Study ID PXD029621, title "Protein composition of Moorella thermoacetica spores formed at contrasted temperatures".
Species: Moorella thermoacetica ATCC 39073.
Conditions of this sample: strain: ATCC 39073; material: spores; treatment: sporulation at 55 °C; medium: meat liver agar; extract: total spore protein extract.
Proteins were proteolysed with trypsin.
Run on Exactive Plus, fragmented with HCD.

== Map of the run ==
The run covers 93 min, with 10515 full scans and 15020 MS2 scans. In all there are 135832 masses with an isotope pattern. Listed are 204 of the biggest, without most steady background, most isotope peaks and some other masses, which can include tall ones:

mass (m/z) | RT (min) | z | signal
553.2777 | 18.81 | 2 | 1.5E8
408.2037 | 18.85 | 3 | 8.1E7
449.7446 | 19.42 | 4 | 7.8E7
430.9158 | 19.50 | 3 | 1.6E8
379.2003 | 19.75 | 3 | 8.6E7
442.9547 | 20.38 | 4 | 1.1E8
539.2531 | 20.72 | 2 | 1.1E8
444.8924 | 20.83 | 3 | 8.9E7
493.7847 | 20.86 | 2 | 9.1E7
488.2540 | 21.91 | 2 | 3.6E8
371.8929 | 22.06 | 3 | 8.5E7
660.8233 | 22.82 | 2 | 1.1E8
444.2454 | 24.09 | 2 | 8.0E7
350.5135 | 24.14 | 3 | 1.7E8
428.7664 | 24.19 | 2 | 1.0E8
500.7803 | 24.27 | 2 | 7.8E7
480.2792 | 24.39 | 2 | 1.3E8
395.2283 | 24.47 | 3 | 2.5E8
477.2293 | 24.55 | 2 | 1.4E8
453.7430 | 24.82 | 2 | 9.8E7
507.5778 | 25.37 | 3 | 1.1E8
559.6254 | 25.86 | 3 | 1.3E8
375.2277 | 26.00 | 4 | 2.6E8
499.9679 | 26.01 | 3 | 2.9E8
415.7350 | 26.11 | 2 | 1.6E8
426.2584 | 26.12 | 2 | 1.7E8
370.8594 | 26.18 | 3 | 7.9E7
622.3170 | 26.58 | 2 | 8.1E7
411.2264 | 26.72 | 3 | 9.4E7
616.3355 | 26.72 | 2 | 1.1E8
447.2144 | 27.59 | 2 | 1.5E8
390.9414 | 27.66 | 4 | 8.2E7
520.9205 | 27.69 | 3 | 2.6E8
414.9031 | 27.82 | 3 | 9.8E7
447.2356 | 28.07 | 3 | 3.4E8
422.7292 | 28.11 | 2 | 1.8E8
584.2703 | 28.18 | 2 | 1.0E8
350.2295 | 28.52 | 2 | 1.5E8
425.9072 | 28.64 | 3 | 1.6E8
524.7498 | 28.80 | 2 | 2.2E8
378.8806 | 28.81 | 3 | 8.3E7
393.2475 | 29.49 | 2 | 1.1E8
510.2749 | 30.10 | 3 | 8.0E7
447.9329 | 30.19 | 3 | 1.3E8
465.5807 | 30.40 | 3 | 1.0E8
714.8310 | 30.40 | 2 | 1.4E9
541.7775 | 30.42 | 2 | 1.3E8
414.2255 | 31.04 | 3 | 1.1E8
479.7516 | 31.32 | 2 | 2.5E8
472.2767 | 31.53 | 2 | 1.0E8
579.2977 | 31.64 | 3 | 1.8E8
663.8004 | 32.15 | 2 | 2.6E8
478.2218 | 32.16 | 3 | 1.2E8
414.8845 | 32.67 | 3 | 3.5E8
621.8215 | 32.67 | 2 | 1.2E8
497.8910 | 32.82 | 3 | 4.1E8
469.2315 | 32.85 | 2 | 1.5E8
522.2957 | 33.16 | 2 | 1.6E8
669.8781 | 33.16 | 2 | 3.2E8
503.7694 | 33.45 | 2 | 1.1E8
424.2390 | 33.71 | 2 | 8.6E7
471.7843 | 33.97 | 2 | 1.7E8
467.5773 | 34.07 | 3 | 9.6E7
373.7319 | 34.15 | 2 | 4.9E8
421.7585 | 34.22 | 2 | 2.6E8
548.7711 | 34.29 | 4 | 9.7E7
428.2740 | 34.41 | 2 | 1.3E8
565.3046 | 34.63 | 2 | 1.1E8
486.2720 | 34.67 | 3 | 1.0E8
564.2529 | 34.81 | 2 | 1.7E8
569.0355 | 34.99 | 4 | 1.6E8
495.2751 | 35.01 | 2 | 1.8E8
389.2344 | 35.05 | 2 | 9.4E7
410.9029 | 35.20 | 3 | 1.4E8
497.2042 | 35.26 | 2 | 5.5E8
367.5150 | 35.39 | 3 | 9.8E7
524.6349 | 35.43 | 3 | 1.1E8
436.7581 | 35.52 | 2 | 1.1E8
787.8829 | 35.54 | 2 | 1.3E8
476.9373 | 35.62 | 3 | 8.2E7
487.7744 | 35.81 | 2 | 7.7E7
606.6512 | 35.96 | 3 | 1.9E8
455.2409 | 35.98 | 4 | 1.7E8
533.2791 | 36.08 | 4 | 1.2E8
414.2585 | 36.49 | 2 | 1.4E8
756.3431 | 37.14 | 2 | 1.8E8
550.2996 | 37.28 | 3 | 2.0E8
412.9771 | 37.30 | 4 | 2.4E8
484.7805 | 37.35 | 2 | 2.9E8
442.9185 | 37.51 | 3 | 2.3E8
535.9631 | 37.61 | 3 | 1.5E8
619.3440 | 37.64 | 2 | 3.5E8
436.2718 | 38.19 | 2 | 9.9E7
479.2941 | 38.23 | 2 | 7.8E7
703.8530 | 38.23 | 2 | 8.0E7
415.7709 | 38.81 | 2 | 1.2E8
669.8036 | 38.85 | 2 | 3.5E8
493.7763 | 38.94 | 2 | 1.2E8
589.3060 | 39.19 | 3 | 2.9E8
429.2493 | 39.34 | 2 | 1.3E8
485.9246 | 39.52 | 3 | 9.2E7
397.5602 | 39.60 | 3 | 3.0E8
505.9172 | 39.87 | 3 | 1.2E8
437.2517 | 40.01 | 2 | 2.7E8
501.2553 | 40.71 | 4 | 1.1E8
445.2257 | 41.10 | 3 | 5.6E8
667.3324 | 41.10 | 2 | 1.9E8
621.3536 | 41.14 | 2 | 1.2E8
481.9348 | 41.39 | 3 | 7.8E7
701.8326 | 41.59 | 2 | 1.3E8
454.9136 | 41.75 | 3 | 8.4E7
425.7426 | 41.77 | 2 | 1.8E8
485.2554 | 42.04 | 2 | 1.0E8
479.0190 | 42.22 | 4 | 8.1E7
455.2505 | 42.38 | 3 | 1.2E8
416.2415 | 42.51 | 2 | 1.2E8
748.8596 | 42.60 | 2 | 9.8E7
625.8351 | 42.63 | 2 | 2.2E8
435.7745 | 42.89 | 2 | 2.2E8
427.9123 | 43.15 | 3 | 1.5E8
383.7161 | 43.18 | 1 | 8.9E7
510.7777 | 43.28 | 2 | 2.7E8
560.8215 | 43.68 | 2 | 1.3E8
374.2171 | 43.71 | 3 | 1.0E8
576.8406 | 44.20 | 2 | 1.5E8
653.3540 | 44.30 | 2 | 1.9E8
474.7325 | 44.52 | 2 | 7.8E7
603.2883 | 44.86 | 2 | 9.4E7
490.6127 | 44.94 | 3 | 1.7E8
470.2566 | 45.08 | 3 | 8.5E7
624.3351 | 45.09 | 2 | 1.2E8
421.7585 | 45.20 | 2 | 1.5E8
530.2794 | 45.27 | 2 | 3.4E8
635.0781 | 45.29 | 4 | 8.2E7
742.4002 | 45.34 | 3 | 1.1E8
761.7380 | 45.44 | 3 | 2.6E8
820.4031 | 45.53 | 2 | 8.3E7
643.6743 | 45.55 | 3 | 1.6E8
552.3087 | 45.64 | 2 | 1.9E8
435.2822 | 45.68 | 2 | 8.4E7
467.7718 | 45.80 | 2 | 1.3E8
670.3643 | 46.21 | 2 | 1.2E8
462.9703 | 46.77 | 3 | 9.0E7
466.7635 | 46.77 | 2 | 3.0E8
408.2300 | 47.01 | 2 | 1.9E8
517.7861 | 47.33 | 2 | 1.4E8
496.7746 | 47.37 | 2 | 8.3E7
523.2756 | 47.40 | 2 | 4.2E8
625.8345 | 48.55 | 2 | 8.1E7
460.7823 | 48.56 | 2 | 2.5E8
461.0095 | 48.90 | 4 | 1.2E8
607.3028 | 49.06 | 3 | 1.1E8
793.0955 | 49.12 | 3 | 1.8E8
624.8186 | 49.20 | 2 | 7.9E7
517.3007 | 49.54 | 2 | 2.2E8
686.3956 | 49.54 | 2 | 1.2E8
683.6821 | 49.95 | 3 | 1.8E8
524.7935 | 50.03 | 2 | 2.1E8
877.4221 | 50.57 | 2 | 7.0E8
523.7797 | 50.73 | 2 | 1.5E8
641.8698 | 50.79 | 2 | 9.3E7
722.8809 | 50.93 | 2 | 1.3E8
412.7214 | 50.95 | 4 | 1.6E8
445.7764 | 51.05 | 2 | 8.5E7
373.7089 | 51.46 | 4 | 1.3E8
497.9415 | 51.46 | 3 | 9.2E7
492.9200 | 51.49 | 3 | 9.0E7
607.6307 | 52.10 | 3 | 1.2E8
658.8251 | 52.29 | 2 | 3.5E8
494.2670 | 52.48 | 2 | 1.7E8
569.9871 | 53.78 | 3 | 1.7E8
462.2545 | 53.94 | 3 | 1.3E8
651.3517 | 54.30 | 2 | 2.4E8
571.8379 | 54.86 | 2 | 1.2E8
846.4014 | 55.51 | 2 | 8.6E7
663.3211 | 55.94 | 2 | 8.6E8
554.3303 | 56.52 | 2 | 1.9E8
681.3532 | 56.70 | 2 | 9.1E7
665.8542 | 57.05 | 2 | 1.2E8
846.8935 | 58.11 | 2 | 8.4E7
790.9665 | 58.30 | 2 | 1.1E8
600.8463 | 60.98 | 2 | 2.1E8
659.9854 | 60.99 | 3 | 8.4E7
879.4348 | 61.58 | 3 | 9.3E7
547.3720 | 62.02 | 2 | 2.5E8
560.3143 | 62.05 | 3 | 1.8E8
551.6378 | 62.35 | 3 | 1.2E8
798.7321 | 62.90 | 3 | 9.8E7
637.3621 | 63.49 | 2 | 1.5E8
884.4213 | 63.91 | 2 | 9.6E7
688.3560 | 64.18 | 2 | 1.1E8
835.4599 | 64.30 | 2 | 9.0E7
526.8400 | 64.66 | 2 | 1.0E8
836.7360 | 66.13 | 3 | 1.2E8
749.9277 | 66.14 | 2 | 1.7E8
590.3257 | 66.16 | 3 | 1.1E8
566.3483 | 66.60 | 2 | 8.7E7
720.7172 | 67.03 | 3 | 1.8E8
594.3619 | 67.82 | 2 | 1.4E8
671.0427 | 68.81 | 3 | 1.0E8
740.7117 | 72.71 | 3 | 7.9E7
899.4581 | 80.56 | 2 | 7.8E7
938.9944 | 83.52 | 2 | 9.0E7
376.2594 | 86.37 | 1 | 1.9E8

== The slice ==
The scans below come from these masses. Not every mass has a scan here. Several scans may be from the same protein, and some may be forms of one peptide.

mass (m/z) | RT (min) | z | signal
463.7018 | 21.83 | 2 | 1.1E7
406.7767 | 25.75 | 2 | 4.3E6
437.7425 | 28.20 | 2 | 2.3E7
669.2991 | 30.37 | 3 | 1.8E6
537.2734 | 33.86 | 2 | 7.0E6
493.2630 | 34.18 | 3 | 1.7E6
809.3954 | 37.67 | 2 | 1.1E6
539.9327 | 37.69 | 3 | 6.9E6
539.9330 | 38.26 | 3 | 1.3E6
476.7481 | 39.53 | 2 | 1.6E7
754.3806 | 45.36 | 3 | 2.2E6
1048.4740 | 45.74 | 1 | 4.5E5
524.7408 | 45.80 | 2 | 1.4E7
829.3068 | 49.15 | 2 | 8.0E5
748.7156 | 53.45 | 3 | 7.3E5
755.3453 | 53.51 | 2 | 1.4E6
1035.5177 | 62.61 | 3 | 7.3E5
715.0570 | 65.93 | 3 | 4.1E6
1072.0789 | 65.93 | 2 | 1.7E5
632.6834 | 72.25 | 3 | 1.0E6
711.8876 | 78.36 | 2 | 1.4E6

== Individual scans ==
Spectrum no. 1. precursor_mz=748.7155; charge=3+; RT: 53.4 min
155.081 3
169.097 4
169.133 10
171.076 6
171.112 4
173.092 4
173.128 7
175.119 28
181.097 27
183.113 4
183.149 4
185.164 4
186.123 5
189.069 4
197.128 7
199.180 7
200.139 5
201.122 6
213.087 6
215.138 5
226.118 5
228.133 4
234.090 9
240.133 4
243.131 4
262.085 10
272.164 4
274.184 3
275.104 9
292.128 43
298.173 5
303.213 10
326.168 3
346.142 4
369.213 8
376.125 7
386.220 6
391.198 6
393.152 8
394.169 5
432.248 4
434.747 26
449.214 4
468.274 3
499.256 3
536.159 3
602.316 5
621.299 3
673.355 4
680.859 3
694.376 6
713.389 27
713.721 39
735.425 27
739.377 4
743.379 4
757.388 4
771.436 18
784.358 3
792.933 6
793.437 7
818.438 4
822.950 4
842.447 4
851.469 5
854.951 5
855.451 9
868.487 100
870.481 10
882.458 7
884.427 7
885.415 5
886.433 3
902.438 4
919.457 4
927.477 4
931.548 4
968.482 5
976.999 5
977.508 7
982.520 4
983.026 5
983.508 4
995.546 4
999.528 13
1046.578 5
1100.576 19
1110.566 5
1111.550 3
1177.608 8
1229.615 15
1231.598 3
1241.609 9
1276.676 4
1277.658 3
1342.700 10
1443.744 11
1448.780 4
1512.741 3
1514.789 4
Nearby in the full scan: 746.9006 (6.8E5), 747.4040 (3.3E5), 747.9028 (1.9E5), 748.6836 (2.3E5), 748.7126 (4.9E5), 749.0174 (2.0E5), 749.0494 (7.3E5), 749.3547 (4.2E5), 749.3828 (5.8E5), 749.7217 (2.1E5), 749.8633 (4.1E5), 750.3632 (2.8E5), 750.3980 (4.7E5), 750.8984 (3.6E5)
Best match: YQVNGPAATLETMPPLEEKR (high)
From: 4Fe-4S ferredoxin, iron-sulfur binding protein (Moth_0815, Q2RKA7)
Marked peaks: 175.119 is y(1), 303.213 is y(2), 771.436 is y(6), 386.220 is y(6)^2+, 868.487 is y(7), 434.747 is y(7)^2+, 999.528 is y(8), 1100.576 is y(9), 1229.615 is y(10), 1342.700 is y(11), 1443.744 is y(12), 1514.789 is y(13), 927.477 is y(17)^2+, 976.999 is y(18)^2+, 292.128 is b(2), 391.198 is b(3), 902.438 is b(9), 851.469 is y(7)-NH3, 275.104 is b(2)-NH3, 784.358 is b(8)-NH3, 884.427 is b(9)-H2O, 885.415 is b(9)-NH3, 155.081 is internal GP, 169.097 is internal PA, 173.092 is internal AT, 197.128 is internal TL-H2O, 200.139 is internal QV-CO, 215.138 is internal TL, 226.118 is internal GPA, 228.133 is internal QV, 240.133 is internal PAA, 243.131 is internal LE, 694.376 is internal PPLEEK, 977.508 is y(18)^2+ isotope
Apparently also in the isolation window: C(cam)TGGC(cam)PVTAVMDLM(ox)PHQVVR, charge 3, m/z 748.68; its peaks: 262.085 is b(2), 376.125 is b(4), 536.159 is b(5), 735.425 is y(6), 882.458 is y(7), 995.546 is y(8), 1110.566 is y(9), 1241.609 is y(10)

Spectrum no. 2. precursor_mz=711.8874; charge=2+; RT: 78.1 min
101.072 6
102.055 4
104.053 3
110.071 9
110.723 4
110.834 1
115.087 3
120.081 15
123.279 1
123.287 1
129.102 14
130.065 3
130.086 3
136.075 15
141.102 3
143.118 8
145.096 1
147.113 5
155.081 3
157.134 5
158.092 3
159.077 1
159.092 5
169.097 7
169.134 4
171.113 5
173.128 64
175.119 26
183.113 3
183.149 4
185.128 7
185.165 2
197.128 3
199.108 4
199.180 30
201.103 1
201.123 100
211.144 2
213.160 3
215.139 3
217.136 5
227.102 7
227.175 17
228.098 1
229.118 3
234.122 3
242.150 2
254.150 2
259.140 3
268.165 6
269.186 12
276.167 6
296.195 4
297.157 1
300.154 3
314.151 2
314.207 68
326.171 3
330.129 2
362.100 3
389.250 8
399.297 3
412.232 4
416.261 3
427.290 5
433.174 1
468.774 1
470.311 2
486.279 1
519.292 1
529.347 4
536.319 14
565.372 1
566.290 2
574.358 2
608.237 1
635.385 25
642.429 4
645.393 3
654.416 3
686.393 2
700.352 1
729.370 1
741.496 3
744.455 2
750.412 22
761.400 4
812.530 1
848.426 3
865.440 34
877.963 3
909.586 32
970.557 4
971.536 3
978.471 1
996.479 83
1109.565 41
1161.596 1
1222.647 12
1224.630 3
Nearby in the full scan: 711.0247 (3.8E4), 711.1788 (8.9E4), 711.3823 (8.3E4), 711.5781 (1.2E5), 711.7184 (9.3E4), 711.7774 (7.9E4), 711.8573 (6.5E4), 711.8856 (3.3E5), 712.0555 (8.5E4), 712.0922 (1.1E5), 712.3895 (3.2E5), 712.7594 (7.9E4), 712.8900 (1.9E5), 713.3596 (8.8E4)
Best match: SLLIMDDVFLTR (high)
From: 4Fe-4S ferredoxin, iron-sulfur binding protein (Moth_0815, Q2RKA7)
Marked peaks: 175.119 is y(1), 276.167 is y(2), 389.250 is y(3), 536.319 is y(4), 635.385 is y(5), 750.412 is y(6), 865.440 is y(7), 996.479 is y(8), 1109.565 is y(9), 1222.647 is y(10), 201.123 is b(2), 314.207 is b(3), 427.290 is b(4), 158.092 is y(1)-NH3, 259.140 is y(2)-NH3, 519.292 is y(4)-NH3, 978.471 is y(8)-H2O, 183.113 is b(2)-H2O, 296.195 is b(3)-H2O, 173.128 is a(2), 399.297 is a(4), 197.128 is internal LT-H2O, 199.180 is internal LL-CO, 215.139 is internal LT, 227.175 is internal LL, 330.129 is internal DDV, 362.100 is internal MDD, 104.053 is imm M, 120.081 is imm F

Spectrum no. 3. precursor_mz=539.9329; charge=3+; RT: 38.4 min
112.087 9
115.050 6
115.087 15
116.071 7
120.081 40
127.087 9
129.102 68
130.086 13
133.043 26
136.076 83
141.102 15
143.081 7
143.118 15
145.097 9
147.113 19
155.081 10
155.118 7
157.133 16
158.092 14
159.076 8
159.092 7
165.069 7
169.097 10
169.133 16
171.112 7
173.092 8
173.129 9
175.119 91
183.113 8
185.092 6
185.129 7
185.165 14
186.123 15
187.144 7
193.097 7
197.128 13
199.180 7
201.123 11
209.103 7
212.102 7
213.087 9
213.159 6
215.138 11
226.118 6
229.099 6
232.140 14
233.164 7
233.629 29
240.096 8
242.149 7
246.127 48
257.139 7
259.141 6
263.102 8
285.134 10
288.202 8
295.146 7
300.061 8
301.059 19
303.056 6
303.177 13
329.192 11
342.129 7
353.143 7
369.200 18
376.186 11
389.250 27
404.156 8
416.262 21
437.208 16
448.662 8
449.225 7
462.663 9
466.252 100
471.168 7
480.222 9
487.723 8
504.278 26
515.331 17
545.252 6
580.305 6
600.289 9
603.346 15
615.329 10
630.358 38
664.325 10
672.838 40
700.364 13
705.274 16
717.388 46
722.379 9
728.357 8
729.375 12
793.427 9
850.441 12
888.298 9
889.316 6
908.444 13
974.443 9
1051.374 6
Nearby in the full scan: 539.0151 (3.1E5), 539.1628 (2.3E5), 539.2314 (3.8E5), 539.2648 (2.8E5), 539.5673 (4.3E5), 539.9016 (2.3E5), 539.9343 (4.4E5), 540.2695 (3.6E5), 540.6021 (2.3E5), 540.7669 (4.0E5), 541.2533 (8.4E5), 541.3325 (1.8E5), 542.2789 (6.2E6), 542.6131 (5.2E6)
Best match: C(cam)LDRC(cam)PVNVDITR (high)
From: 4Fe-4S ferredoxin, iron-sulfur binding protein (Moth_0815, Q2RKA7)
Marked peaks: 175.119 is y(1), 389.250 is y(3), 504.278 is y(4), 603.346 is y(5), 717.388 is y(6), 615.329 is y(10)^2+, 672.838 is y(11)^2+, 729.375 is y(12)^2+, 545.252 is b(4), 705.274 is b(5), 353.143 is b(5)^2+, 158.092 is y(1)-NH3, 259.141 is y(2)-NH3, 186.123 is y(3)-H2O^2+, 700.364 is y(6)-NH3, 664.325 is y(11)-NH3^2+, 133.043 is a(1), 246.127 is a(2), 112.087 is imm R-NH3

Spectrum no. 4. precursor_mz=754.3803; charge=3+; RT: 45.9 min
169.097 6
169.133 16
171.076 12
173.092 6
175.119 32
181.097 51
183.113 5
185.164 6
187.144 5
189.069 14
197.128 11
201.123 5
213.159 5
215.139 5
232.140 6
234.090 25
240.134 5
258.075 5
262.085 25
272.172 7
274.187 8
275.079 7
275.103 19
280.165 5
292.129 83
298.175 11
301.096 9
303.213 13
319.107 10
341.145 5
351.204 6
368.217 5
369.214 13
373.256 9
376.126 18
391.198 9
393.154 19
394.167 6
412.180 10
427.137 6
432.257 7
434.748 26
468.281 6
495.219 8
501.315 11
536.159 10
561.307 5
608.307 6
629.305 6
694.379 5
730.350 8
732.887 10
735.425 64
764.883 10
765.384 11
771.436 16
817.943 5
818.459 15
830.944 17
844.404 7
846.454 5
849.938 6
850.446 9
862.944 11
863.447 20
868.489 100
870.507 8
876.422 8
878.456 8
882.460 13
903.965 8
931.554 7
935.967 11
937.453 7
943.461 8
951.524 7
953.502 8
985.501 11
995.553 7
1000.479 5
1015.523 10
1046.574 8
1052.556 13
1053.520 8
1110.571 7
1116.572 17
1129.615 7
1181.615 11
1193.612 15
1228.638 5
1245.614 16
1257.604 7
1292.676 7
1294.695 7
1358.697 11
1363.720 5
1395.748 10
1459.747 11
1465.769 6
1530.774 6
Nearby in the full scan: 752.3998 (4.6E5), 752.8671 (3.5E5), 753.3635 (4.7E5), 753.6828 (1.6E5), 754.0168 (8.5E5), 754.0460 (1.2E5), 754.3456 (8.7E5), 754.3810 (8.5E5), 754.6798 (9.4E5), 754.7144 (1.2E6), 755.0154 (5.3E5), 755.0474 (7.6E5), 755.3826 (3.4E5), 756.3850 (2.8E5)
Relative to scan 1, this peptide measures about 16.99 Da heavier. Recurring here: that scan's b(2), b(3), y(1), y(2), y(6), y(7) and y(7)^2+. Shifted by that mass, divided by the ion's charge: scan 1's y(17)^2+ to 935.967, y(18)^2+ to 985.501.
Best match: YQVN(deam)GPAATLETM(ox)PPLEEKR (medium) / YQVNGPAATLETM(ox)PPLEEKR via the M+1 peak (very low)
From: 4Fe-4S ferredoxin, iron-sulfur binding protein (Moth_0815, Q2RKA7)
Marked peaks, taking the likeliest candidate: 175.119 is y(1), 303.213 is y(2), 432.257 is y(3), 771.436 is y(6), 868.489 is y(7), 434.748 is y(7)^2+, 1015.523 is y(8), 1116.572 is y(9), 1245.614 is y(10), 1358.697 is y(11), 1459.747 is y(12), 1530.774 is y(13), 849.938 is y(15)^2+, 878.456 is y(16)^2+, 935.967 is y(17)^2+, 985.501 is y(18)^2+, 292.129 is b(2), 391.198 is b(3), 951.524 is y(8)-CH4SO, 1181.615 is y(10)-CH4SO, 1294.695 is y(11)-CH4SO, 1395.748 is y(12)-CH4SO, 817.943 is y(15)-CH4SO^2+, 846.454 is y(16)-CH4SO^2+, 903.965 is y(17)-CH4SO^2+, 953.502 is y(18)-CH4SO^2+, 275.103 is b(2)-NH3, 240.134 is internal PAA, 341.145 is internal N(deam)GPA, 694.379 is internal PPLEEK, 850.446 is y(15)^2+ isotope

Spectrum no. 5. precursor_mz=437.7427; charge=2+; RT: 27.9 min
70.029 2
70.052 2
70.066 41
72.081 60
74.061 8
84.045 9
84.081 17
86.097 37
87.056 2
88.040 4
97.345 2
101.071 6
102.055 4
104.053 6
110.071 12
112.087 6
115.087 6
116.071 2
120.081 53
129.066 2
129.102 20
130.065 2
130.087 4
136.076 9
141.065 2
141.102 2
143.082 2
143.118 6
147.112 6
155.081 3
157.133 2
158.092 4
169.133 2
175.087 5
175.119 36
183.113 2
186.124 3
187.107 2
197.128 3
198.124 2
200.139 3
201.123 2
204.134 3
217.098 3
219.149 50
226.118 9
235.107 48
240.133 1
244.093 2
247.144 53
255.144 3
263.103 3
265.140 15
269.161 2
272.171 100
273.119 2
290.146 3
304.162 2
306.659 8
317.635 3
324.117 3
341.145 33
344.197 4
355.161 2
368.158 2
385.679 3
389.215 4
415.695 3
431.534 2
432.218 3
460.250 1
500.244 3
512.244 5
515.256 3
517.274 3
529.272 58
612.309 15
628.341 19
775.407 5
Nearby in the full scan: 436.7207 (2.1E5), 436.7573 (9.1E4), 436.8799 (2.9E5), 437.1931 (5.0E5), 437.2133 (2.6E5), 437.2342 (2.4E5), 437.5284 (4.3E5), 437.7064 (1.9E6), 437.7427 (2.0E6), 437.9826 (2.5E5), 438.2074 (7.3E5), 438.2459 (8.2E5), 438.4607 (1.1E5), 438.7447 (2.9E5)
Best match: VFVPQER (high)
From: 4Fe-4S ferredoxin, iron-sulfur binding protein (Moth_0815, Q2RKA7)
Marked peaks: 175.119 is y(1), 304.162 is y(2), 432.218 is y(3), 529.272 is y(4), 265.140 is y(4)^2+, 628.341 is y(5), 775.407 is y(6), 247.144 is b(2), 158.092 is y(1)-NH3, 512.244 is y(4)-NH3, 219.149 is a(2), 169.133 is internal VP-CO, 197.128 is internal VP, 198.124 is internal PQ-CO, 226.118 is internal PQ, 344.197 is internal FVP, 355.161 is internal PQE, 70.066 is imm P, 72.081 is imm V, 84.045 is imm E-H2O, 101.071 is imm Q, 102.055 is imm E, 112.087 is imm R-NH3, 120.081 is imm F

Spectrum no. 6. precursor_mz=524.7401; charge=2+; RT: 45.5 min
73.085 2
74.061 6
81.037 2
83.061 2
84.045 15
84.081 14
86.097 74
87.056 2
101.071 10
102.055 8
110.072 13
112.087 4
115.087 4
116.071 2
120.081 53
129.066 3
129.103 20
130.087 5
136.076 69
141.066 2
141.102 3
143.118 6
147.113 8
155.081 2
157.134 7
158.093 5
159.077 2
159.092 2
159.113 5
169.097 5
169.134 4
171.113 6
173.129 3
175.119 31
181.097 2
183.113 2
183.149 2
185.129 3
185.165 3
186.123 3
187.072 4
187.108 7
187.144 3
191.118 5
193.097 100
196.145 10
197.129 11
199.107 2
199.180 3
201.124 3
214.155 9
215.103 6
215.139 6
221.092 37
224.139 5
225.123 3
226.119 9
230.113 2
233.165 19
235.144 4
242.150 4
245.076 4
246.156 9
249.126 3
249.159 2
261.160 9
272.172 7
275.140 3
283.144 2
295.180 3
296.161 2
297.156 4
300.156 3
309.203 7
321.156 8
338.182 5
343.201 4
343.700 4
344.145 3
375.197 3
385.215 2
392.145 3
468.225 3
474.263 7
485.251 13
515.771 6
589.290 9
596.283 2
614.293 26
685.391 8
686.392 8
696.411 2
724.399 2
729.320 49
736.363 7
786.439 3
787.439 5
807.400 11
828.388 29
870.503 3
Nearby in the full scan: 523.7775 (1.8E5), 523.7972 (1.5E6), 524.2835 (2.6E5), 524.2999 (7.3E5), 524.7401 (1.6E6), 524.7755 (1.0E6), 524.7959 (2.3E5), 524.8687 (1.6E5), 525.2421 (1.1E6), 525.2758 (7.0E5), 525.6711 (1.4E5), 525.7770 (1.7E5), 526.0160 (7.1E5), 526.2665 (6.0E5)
Best match: GYVDEFYR (high)
From: 4Fe-4S ferredoxin, iron-sulfur binding protein (Moth_0815, Q2RKA7)
Marked peaks: 175.119 is y(1), 338.182 is y(2), 485.251 is y(3), 614.293 is y(4), 729.320 is y(5), 828.388 is y(6), 221.092 is b(2), 158.093 is y(1)-NH3, 321.156 is y(2)-NH3, 468.225 is y(3)-NH3, 596.283 is y(4)-H2O, 193.097 is a(2), 187.108 is internal VD-CO, 215.103 is internal VD, 245.076 is internal DE, 344.145 is internal VDE, 392.145 is internal DEF, 84.045 is imm E-H2O, 102.055 is imm E, 112.087 is imm R-NH3, 120.081 is imm F, 136.076 is imm Y

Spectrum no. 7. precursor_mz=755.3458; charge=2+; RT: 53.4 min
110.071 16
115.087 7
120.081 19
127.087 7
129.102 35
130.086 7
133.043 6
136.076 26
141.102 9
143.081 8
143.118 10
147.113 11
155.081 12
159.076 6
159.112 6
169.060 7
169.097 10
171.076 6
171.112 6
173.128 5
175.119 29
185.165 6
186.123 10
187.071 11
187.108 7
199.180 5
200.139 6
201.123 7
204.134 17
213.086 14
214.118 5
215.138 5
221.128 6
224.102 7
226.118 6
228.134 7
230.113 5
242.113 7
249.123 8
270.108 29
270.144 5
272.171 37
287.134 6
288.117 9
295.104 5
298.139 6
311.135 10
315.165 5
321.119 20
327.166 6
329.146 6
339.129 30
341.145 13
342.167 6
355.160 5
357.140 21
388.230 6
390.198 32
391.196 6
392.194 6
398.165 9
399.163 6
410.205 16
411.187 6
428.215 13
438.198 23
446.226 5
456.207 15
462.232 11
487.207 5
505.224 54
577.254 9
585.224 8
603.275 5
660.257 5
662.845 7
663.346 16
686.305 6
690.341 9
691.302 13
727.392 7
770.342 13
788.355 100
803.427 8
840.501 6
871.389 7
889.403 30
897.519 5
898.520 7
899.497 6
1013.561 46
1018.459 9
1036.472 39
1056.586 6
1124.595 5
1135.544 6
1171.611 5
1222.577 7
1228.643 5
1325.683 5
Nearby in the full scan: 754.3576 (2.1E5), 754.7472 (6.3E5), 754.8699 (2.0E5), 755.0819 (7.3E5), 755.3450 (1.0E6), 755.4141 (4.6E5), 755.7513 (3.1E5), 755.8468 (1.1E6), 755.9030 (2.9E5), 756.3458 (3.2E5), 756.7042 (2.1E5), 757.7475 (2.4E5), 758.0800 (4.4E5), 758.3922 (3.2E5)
Best match: EGTSVFTPWDGEGK (high)
From: 4Fe-4S ferredoxin, iron-sulfur binding protein (Moth_0815, Q2RKA7)
Marked peaks: 147.113 is y(1), 204.134 is y(2), 390.198 is y(4), 505.224 is y(5), 691.302 is y(6), 788.355 is y(7), 889.403 is y(8), 1036.472 is y(9), 1135.544 is y(10), 1222.577 is y(11), 187.071 is b(2), 288.117 is b(3), 129.102 is y(1)-H2O, 130.086 is y(1)-NH3, 186.123 is y(2)-H2O, 187.108 is y(2)-NH3, 315.165 is y(3)-H2O, 770.342 is y(7)-H2O, 871.389 is y(8)-H2O, 1018.459 is y(9)-H2O, 169.060 is b(2)-H2O, 270.108 is b(3)-H2O, 357.140 is b(4)-H2O, 456.207 is b(5)-H2O, 603.275 is b(6)-H2O, 159.076 is a(2), 399.163 is internal PWD, 120.081 is imm F

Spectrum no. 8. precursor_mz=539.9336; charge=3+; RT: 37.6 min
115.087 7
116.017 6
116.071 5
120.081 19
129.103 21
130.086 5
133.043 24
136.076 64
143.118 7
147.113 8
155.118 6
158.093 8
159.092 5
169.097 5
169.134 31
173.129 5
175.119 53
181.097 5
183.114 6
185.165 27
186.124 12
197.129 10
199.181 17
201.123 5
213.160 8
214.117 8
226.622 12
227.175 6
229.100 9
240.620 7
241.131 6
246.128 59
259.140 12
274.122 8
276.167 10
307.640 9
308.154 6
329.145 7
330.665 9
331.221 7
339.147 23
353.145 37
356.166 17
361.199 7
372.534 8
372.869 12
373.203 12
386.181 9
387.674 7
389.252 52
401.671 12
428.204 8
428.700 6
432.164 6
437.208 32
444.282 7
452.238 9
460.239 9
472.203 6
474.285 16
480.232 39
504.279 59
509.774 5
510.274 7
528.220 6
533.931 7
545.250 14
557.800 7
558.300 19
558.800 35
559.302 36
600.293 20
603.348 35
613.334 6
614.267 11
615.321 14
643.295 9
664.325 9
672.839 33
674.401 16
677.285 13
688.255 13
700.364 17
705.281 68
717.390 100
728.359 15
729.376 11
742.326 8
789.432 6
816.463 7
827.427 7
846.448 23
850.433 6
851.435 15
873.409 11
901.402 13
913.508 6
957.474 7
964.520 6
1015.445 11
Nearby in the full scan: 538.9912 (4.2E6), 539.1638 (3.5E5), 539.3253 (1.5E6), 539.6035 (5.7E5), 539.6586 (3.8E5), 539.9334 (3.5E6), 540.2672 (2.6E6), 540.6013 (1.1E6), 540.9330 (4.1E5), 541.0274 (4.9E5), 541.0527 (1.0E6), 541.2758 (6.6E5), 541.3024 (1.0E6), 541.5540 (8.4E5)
Same precursor as scan 3. Shared peaks include that scan's y(1), y(3), y(4), y(5), y(6), y(10)^2+, y(11)^2+ and y(12)^2+.
Best match: C(cam)LDRC(cam)PVNVDITR (high)
From: 4Fe-4S ferredoxin, iron-sulfur binding protein (Moth_0815, Q2RKA7)
Marked peaks: 175.119 is y(1), 276.167 is y(2), 389.252 is y(3), 504.279 is y(4), 603.348 is y(5), 717.390 is y(6), 816.463 is y(7), 913.508 is y(8), 615.321 is y(10)^2+, 672.839 is y(11)^2+, 729.376 is y(12)^2+, 274.122 is b(2), 545.250 is b(4), 705.281 is b(5), 353.145 is b(5)^2+, 401.671 is b(6)^2+, 901.402 is b(7), 1015.445 is b(8), 158.093 is y(1)-NH3, 259.140 is y(2)-NH3, 186.124 is y(3)-H2O^2+, 700.364 is y(6)-NH3, 664.325 is y(11)-NH3^2+, 528.220 is b(4)-NH3, 688.255 is b(5)-NH3, 133.043 is a(1), 246.128 is a(2), 677.285 is a(5), 873.409 is a(7), 533.931 is precursor-H2O^3+, 169.134 is internal PV-CO, 197.129 is internal PV, 214.117 is internal VN, 329.145 is internal NVD, 432.164 is internal DRC(cam)

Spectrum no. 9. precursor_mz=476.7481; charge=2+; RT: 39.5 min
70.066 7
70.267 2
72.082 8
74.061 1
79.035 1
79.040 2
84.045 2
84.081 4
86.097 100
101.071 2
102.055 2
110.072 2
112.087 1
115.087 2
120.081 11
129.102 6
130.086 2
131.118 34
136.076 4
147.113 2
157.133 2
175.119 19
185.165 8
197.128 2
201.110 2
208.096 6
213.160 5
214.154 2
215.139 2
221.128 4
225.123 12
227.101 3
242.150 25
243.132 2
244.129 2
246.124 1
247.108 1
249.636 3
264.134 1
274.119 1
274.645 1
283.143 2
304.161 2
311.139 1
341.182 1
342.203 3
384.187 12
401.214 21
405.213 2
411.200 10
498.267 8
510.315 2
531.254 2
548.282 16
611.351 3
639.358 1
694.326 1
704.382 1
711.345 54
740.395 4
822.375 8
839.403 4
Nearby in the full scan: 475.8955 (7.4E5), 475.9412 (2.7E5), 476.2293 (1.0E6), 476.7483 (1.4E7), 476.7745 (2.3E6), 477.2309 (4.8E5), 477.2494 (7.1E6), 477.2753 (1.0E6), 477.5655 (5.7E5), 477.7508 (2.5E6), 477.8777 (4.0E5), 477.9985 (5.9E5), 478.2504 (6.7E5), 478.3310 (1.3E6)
Best match: LQYFPER (high)
From: 4Fe-4S ferredoxin, iron-sulfur binding protein (Moth_0815, Q2RKA7)
Marked peaks: 175.119 is y(1), 304.161 is y(2), 401.214 is y(3), 548.282 is y(4), 274.645 is y(4)^2+, 711.345 is y(5), 839.403 is y(6), 242.150 is b(2), 405.213 is b(3), 384.187 is y(3)-NH3, 531.254 is y(4)-NH3, 822.375 is y(6)-NH3, 411.200 is y(6)-H2O^2+, 225.123 is b(2)-NH3, 214.154 is a(2), 227.101 is internal PE, 283.143 is internal YF-CO, 311.139 is internal YF, 70.066 is imm P, 84.045 is imm E-H2O, 86.097 is imm L/I, 101.071 is imm Q, 102.055 is imm E, 112.087 is imm R-NH3, 120.081 is imm F, 136.076 is imm Y

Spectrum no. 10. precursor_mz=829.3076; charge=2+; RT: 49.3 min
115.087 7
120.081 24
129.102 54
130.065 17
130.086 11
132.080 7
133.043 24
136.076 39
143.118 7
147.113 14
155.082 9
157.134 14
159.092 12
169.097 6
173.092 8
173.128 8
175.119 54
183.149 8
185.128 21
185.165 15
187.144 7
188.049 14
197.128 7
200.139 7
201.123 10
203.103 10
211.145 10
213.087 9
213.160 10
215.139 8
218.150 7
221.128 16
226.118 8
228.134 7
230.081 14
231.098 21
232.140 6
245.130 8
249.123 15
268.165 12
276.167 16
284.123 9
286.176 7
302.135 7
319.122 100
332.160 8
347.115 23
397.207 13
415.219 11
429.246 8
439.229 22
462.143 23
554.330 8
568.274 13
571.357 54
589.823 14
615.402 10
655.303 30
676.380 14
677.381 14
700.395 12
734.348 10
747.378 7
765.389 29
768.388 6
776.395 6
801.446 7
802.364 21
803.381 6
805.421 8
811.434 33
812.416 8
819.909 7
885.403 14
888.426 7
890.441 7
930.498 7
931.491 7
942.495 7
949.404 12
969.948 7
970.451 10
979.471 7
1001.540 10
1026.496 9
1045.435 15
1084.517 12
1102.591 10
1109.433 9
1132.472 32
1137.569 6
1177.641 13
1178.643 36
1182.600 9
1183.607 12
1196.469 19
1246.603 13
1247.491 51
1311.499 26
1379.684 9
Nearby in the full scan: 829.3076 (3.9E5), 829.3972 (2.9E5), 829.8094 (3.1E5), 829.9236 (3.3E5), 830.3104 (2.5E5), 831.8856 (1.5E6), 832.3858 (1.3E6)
Best match: C(cam)WDSC(cam)M(ox)FSEYTR (high)
From: 4Fe-4S ferredoxin, iron-sulfur binding protein (Moth_0815, Q2RKA7)
Marked peaks: 175.119 is y(1), 276.167 is y(2), 439.229 is y(3), 568.274 is y(4), 655.303 is y(5), 802.364 is y(6), 949.404 is y(7), 1109.433 is y(8), 1196.469 is y(9), 1311.499 is y(10), 347.115 is b(2), 462.143 is b(3), 885.403 is y(7)-CH4SO, 1045.435 is y(8)-CH4SO, 1132.472 is y(9)-CH4SO, 1247.491 is y(10)-CH4SO, 133.043 is a(1), 319.122 is a(2), 120.081 is imm F, 136.076 is imm Y, 159.092 is imm W

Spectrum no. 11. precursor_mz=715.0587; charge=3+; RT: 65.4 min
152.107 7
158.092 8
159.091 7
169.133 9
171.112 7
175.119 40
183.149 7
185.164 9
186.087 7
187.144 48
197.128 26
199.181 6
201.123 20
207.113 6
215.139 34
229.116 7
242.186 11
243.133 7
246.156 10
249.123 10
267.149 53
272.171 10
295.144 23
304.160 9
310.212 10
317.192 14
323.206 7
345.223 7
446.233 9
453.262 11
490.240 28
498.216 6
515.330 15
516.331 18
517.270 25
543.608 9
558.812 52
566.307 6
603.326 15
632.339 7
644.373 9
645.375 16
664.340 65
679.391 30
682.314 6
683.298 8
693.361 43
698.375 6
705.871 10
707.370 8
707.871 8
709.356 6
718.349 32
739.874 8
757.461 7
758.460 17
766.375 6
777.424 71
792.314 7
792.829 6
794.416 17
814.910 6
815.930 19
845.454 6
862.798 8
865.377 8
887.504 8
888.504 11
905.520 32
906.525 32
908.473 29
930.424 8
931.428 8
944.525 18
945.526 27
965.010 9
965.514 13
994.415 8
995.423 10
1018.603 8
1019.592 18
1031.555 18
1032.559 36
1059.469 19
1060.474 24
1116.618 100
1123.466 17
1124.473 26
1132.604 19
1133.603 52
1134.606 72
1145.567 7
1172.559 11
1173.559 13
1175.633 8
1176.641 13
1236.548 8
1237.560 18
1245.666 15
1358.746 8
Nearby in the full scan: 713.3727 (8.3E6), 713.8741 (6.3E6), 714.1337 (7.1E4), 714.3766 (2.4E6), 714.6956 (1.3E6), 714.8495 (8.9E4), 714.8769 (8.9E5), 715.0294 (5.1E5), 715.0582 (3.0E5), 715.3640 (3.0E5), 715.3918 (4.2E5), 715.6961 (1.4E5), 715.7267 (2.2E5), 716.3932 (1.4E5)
Best match: LTLGQGNTLEPPKDLFFPR (high)
From: 4Fe-4S ferredoxin, iron-sulfur binding protein (Moth_0815, Q2RKA7)
Marked peaks: 175.119 is y(1), 272.171 is y(2), 566.307 is y(4), 679.391 is y(5), 794.416 is y(6), 1116.618 is y(9), 558.812 is y(9)^2+, 1245.666 is y(10), 1358.746 is y(11), 815.930 is y(14)^2+, 908.473 is y(16)^2+, 965.010 is y(17)^2+, 215.139 is b(2), 158.092 is y(1)-NH3, 197.128 is b(2)-H2O, 310.212 is b(3)-H2O, 187.144 is a(2), 323.206 is internal PPK, 965.514 is y(17)^2+ isotope

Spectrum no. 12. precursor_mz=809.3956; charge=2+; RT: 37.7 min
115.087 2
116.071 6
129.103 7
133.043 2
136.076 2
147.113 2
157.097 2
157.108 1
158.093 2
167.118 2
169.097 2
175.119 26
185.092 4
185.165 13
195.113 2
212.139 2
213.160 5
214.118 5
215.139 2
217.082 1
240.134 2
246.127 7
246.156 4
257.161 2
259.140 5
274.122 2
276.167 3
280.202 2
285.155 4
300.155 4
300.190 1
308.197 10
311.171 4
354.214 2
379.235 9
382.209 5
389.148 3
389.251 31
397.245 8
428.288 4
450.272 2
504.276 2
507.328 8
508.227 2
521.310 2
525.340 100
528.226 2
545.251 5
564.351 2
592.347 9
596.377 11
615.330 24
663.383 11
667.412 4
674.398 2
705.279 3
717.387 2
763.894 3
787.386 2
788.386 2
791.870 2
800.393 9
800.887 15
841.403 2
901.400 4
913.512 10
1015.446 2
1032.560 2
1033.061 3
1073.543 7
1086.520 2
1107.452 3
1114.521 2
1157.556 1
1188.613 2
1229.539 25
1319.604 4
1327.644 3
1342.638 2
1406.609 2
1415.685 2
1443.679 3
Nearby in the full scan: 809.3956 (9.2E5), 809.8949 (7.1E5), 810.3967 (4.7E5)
Same neutral mass as scan 3, at another charge. Recurring here: that scan's b(4), b(5), y(1), y(3), y(4), y(6) and y(10)^2+.
Best match: C(cam)LDRC(cam)PVNVDITR (high)
From: 4Fe-4S ferredoxin, iron-sulfur binding protein (Moth_0815, Q2RKA7)
Marked peaks: 175.119 is y(1), 276.167 is y(2), 389.251 is y(3), 504.276 is y(4), 717.387 is y(6), 913.512 is y(8), 1073.543 is y(9), 615.330 is y(10)^2+, 274.122 is b(2), 389.148 is b(3), 545.251 is b(4), 705.279 is b(5), 901.400 is b(7), 1015.446 is b(8), 508.227 is b(8)^2+, 1114.521 is b(9), 1229.539 is b(10), 1342.638 is b(11), 1443.679 is b(12), 157.108 is y(1)-H2O, 158.093 is y(1)-NH3, 259.140 is y(2)-NH3, 1327.644 is y(11)-NH3, 528.226 is b(4)-NH3, 133.043 is a(1), 246.127 is a(2), 1086.520 is a(9), 1415.685 is a(12), 800.393 is precursor-H2O^2+, 800.887 is precursor-NH3^2+, 214.118 is internal VN, 215.139 is internal IT, 311.171 is internal PVN

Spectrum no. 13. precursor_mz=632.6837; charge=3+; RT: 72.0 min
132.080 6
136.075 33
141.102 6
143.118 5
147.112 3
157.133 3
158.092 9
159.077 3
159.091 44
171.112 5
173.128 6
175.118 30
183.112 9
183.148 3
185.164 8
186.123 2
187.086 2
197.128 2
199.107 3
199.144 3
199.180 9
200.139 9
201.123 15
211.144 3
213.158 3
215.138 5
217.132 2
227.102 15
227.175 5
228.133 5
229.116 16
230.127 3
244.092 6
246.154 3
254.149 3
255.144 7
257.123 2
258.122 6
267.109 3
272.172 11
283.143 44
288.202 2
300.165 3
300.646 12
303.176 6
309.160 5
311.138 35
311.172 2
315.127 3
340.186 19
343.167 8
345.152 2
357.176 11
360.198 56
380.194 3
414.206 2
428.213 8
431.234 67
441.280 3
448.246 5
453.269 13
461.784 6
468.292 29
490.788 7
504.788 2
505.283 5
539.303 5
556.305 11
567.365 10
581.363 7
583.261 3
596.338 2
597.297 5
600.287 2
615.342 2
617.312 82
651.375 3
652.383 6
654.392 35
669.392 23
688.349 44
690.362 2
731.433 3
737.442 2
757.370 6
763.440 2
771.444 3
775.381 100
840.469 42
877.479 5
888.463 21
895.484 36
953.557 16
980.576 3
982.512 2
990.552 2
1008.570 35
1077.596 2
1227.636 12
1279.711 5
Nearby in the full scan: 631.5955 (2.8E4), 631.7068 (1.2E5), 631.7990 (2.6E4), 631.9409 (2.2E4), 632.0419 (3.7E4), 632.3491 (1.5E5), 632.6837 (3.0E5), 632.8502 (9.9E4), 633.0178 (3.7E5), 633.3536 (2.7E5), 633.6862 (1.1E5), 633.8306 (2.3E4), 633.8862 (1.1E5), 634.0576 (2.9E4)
Best match: IDQAKLPELLSAWAGGAR (high)
From: 4Fe-4S ferredoxin, iron-sulfur binding protein (Moth_0815, Q2RKA7)
Marked peaks: 175.118 is y(1), 246.154 is y(2), 303.176 is y(3), 360.198 is y(4), 431.234 is y(5), 617.312 is y(6), 309.160 is y(6)^2+, 688.349 is y(7), 775.381 is y(8), 888.463 is y(9), 1227.636 is y(12), 229.116 is b(2), 357.176 is b(3), 428.213 is b(4), 556.305 is b(5), 669.392 is b(6), 895.484 is b(8), 448.246 is b(8)^2+, 1008.570 is b(9), 504.788 is b(9)^2+, 1279.711 is b(12), 158.092 is y(1)-NH3, 343.167 is y(4)-NH3, 414.206 is y(5)-NH3, 600.287 is y(6)-NH3, 300.646 is y(6)-NH3^2+, 757.370 is y(8)-H2O, 651.375 is b(6)-H2O, 877.479 is b(8)-H2O, 990.552 is b(9)-H2O, 596.338 is b(11)-NH3^2+, 201.123 is a(2), 980.576 is a(9), 159.077 is internal SA, 183.148 is internal LP-CO, 199.107 is internal PE-CO, 199.180 is internal LL-CO, 200.139 is internal AK, 211.144 is internal LP, 227.102 is internal PE, 227.175 is internal LL, 230.127 is internal AW-CO, 244.092 is internal DQ, 257.123 is internal AGGA, 258.122 is internal AW, 315.127 is internal DQA, 340.186 is internal LPE, 345.152 is internal SAW, 441.280 is internal QAKL, 453.269 is internal LPEL, 159.091 is imm W

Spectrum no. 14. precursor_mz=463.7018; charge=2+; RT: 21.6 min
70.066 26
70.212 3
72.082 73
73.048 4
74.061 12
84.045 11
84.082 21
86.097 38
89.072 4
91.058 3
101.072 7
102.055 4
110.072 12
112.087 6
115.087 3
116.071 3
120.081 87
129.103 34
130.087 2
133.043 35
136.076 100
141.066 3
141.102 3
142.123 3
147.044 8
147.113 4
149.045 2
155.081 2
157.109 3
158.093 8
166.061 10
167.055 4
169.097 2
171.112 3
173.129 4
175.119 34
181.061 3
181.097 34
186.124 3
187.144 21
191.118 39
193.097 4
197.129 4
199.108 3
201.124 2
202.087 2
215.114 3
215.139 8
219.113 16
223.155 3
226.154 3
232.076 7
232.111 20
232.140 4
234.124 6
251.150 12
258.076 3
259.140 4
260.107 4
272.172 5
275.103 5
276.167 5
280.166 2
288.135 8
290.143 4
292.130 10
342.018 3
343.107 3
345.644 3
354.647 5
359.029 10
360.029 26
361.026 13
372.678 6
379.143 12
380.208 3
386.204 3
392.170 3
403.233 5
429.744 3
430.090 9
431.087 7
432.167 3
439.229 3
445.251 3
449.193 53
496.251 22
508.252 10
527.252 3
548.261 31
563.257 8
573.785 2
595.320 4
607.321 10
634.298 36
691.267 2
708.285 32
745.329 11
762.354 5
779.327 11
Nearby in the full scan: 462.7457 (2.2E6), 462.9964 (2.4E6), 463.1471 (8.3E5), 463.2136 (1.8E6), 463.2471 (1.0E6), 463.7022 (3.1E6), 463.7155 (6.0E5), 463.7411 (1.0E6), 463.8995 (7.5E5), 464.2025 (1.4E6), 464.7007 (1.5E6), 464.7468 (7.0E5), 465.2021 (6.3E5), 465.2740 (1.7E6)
Best match: FAC(cam)VGC(cam)GR (high)
From: 4Fe-4S ferredoxin, iron-sulfur binding protein (Moth_0815, Q2RKA7)
Marked peaks: 175.119 is y(1), 232.140 is y(2), 392.170 is y(3), 449.193 is y(4), 548.261 is y(5), 708.285 is y(6), 354.647 is y(6)^2+, 779.327 is y(7), 219.113 is b(2), 379.143 is b(3), 157.109 is y(1)-H2O, 158.093 is y(1)-NH3, 215.114 is y(2)-NH3, 432.167 is y(4)-NH3, 691.267 is y(6)-NH3, 191.118 is a(2), 72.082 is imm V, 112.087 is imm R-NH3, 120.081 is imm F, 133.043 is imm C(cam)

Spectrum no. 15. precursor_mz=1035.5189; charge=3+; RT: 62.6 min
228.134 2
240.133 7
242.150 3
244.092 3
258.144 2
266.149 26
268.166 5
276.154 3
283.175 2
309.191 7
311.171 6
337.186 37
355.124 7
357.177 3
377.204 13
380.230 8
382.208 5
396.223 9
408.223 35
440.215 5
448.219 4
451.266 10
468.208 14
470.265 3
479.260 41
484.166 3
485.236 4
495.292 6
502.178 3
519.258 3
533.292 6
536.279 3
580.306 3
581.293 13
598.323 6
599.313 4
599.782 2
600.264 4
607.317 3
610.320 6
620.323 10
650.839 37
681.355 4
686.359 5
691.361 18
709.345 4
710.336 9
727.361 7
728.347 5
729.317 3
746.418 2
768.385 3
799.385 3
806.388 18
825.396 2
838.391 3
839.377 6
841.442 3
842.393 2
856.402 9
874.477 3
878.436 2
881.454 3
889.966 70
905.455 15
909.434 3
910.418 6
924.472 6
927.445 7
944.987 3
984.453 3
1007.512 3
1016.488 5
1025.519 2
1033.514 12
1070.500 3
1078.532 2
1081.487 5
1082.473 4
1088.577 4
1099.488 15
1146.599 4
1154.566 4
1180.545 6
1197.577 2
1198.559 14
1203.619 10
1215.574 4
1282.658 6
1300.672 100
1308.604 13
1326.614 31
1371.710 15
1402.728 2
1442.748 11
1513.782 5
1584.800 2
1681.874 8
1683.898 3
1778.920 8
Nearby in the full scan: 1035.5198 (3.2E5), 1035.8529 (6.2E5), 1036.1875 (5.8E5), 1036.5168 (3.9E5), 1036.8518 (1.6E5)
Best match: QAGDLLEEAGDVQPPAAAAPGLQVDASGVTEK (high)
From: 4Fe-4S ferredoxin, iron-sulfur binding protein (Moth_0815, Q2RKA7)
Marked peaks: 276.154 is y(2), 377.204 is y(3), 533.292 is y(5), 620.323 is y(6), 691.361 is y(7), 806.388 is y(8), 905.455 is y(9), 1033.514 is y(10), 1146.599 is y(11), 1203.619 is y(12), 1300.672 is y(13), 650.839 is y(13)^2+, 1371.710 is y(14), 686.359 is y(14)^2+, 1442.748 is y(15), 1513.782 is y(16), 1681.874 is y(18), 841.442 is y(18)^2+, 1778.920 is y(19), 889.966 is y(19)^2+, 485.236 is b(5), 598.323 is b(6), 727.361 is b(7), 856.402 is b(8), 927.445 is b(9), 984.453 is b(10), 1099.488 is b(11), 1198.559 is b(12), 1326.614 is b(13), 258.144 is y(2)-H2O, 1016.488 is y(10)-NH3, 1282.658 is y(13)-H2O, 881.454 is y(19)-NH3^2+, 944.987 is y(20)-H2O^2+, 355.124 is b(4)-NH3, 468.208 is b(5)-NH3, 580.306 is b(6)-H2O, 581.293 is b(6)-NH3, 709.345 is b(7)-H2O, 710.336 is b(7)-NH3, 838.391 is b(8)-H2O, 839.377 is b(8)-NH3, 909.434 is b(9)-H2O, 910.418 is b(9)-NH3, 1081.487 is b(11)-H2O, 1180.545 is b(12)-H2O, 1308.604 is b(13)-H2O, 228.134 is internal VQ, 240.133 is internal PAA, 242.150 is internal LQ, 244.092 is internal AGD, 266.149 is internal PPA, 268.166 is internal PGL, 311.171 is internal PAAA, 337.186 is internal PPAA, 357.177 is internal AGDL, 382.208 is internal PAAAA, 396.223 is internal PGLQ, 408.223 is internal PPAAA, 440.215 is internal DVQP, 479.260 is internal PPAAAA, 495.292 is internal PGLQV, 610.320 is internal PGLQVD

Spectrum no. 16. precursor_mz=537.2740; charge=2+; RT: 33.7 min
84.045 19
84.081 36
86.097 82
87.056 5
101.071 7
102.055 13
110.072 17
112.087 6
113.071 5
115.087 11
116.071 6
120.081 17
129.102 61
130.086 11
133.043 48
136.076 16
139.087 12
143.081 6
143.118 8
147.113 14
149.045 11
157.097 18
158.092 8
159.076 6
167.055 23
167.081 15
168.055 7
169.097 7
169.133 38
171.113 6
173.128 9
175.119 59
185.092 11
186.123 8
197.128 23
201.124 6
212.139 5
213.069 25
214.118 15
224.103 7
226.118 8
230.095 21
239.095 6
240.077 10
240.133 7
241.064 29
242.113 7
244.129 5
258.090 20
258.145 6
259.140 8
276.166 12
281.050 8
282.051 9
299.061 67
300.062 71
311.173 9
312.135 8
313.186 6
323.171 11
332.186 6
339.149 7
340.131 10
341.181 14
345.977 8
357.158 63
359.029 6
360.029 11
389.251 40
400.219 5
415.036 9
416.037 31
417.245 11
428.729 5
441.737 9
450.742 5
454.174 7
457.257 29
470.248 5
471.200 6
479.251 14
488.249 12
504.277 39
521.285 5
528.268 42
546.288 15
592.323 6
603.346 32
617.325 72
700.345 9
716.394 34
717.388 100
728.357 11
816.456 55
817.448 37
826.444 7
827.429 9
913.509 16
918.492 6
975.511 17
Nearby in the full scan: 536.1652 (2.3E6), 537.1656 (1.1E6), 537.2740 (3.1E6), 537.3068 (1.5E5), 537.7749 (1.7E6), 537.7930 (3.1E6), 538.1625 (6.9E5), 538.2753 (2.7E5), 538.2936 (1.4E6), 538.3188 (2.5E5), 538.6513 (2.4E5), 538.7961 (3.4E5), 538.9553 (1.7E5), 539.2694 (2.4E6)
Compared with scan 12, this peptide measures about 544.24 Da lighter. Recurring here: that scan's y(1), y(2), y(3), y(4), y(6) and y(8). Moved by the same mass: that scan's b(7) to 357.158 (b(3) here), b(8) to 471.200 (b(4) here).
Best match: C(cam)PVNVDITR (high)
From: 4Fe-4S ferredoxin, iron-sulfur binding protein (Moth_0815, Q2RKA7)
Marked peaks: 175.119 is y(1), 276.166 is y(2), 389.251 is y(3), 504.277 is y(4), 603.346 is y(5), 717.388 is y(6), 816.456 is y(7), 913.509 is y(8), 457.257 is y(8)^2+, 258.090 is b(2), 357.158 is b(3), 471.200 is b(4), 158.092 is y(1)-NH3, 259.140 is y(2)-NH3, 244.129 is y(4)-NH3^2+, 400.219 is y(7)-NH3^2+, 240.077 is b(2)-H2O, 339.149 is b(3)-H2O, 454.174 is b(4)-NH3, 133.043 is a(1), 230.095 is a(2), 528.268 is precursor-H2O^2+, 311.173 is internal PVN, 313.186 is internal VNV, 86.097 is imm L/I, 87.056 is imm N, 112.087 is imm R-NH3
Apparently also in the isolation window: VGTTVAELER, charge 2, m/z 537.79; its peaks: 157.097 is b(2), 258.145 is b(3), 417.245 is y(3), 546.288 is y(4), 617.325 is y(5), 716.394 is y(6), 918.492 is y(8), 975.511 is y(9)

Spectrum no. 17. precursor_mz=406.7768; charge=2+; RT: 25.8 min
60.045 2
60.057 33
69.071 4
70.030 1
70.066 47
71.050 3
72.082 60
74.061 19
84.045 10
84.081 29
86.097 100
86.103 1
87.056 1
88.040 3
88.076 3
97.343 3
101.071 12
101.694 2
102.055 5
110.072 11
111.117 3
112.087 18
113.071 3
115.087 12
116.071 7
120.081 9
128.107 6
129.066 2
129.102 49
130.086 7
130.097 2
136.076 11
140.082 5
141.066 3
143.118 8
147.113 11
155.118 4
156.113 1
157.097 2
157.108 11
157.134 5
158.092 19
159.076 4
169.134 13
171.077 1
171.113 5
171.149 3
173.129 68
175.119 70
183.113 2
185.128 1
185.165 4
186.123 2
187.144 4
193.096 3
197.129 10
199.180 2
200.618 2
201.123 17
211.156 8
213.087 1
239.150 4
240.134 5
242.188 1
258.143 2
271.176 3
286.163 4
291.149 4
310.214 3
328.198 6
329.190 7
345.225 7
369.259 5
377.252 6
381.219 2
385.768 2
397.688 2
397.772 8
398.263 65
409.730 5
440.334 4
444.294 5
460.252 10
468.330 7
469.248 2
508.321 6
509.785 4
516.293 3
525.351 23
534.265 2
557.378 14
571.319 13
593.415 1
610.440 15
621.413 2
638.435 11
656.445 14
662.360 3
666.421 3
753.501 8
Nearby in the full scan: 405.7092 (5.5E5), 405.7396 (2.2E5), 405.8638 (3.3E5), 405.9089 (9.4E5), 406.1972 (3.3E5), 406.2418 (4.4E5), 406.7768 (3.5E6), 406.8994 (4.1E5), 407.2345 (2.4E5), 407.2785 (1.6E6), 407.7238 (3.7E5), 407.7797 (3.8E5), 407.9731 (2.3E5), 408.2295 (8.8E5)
Best match: RVLVGIR (high)
From: 4Fe-4S ferredoxin, iron-sulfur binding protein (Moth_0815, Q2RKA7)
Marked peaks: 175.119 is y(1), 345.225 is y(3), 444.294 is y(4), 557.378 is y(5), 656.445 is y(6), 369.259 is b(3), 468.330 is b(4), 525.351 is b(5), 638.435 is b(6), 157.108 is y(1)-H2O, 158.092 is y(1)-NH3, 271.176 is y(2)-NH3, 328.198 is y(3)-NH3, 239.150 is b(2)-NH3, 508.321 is b(5)-NH3, 621.413 is b(6)-NH3, 440.334 is a(4), 610.440 is a(6), 397.772 is precursor-H2O^2+, 398.263 is precursor-NH3^2+, 129.102 is internal VG-CO, 143.118 is internal GI-CO, 157.097 is internal VG, 171.113 is internal GI, 72.082 is imm V, 86.097 is imm L/I, 112.087 is imm R-NH3

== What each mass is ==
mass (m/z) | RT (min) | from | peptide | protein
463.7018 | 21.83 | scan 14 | FAC(cam)VGC(cam)GR | 4Fe-4S ferredoxin, iron-sulfur binding protein (Q2RKA7)
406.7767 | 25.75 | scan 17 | RVLVGIR | 4Fe-4S ferredoxin, iron-sulfur binding protein (Q2RKA7)
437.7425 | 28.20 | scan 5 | VFVPQER | 4Fe-4S ferredoxin, iron-sulfur binding protein (Q2RKA7)
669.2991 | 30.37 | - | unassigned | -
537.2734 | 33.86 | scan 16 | C(cam)PVNVDITR | 4Fe-4S ferredoxin, iron-sulfur binding protein (Q2RKA7)
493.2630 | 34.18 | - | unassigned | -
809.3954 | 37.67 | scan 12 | C(cam)LDRC(cam)PVNVDITR | 4Fe-4S ferredoxin, iron-sulfur binding protein (Q2RKA7)
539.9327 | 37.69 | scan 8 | C(cam)LDRC(cam)PVNVDITR | 4Fe-4S ferredoxin, iron-sulfur binding protein (Q2RKA7)
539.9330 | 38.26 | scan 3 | C(cam)LDRC(cam)PVNVDITR | 4Fe-4S ferredoxin, iron-sulfur binding protein (Q2RKA7)
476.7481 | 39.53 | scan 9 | LQYFPER | 4Fe-4S ferredoxin, iron-sulfur binding protein (Q2RKA7)
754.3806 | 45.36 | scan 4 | YQVN(deam)GPAATLETM(ox)PPLEEKR (uncertain) | 4Fe-4S ferredoxin, iron-sulfur binding protein (Q2RKA7)
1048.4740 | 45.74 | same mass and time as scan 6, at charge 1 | GYVDEFYR | 4Fe-4S ferredoxin, iron-sulfur binding protein (Q2RKA7)
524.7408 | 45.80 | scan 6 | GYVDEFYR | 4Fe-4S ferredoxin, iron-sulfur binding protein (Q2RKA7)
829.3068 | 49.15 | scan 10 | C(cam)WDSC(cam)M(ox)FSEYTR | 4Fe-4S ferredoxin, iron-sulfur binding protein (Q2RKA7)
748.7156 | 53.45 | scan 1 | YQVNGPAATLETMPPLEEKR | 4Fe-4S ferredoxin, iron-sulfur binding protein (Q2RKA7)
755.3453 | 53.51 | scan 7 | EGTSVFTPWDGEGK | 4Fe-4S ferredoxin, iron-sulfur binding protein (Q2RKA7)
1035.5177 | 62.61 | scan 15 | QAGDLLEEAGDVQPPAAAAPGLQVDASGVTEK | 4Fe-4S ferredoxin, iron-sulfur binding protein (Q2RKA7)
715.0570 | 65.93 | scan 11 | LTLGQGNTLEPPKDLFFPR | 4Fe-4S ferredoxin, iron-sulfur binding protein (Q2RKA7)
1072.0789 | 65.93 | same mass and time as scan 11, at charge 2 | LTLGQGNTLEPPKDLFFPR | 4Fe-4S ferredoxin, iron-sulfur binding protein (Q2RKA7)
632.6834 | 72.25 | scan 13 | IDQAKLPELLSAWAGGAR | 4Fe-4S ferredoxin, iron-sulfur binding protein (Q2RKA7)
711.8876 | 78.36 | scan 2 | SLLIMDDVFLTR | 4Fe-4S ferredoxin, iron-sulfur binding protein (Q2RKA7)

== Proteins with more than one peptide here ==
- Scans 1, 2, 3, 4, 5, 6, 7, 8, 9, 10, 11, 12, 13, 14, 15, 16 and 17: 14 peptides of 4Fe-4S ferredoxin, iron-sulfur binding protein (Moth_0815, Q2RKA7). These scans cover residues 4-61, 68-93, 99-118, 179-210, 259-270, 293-299 and 303-323 of its 333 residues.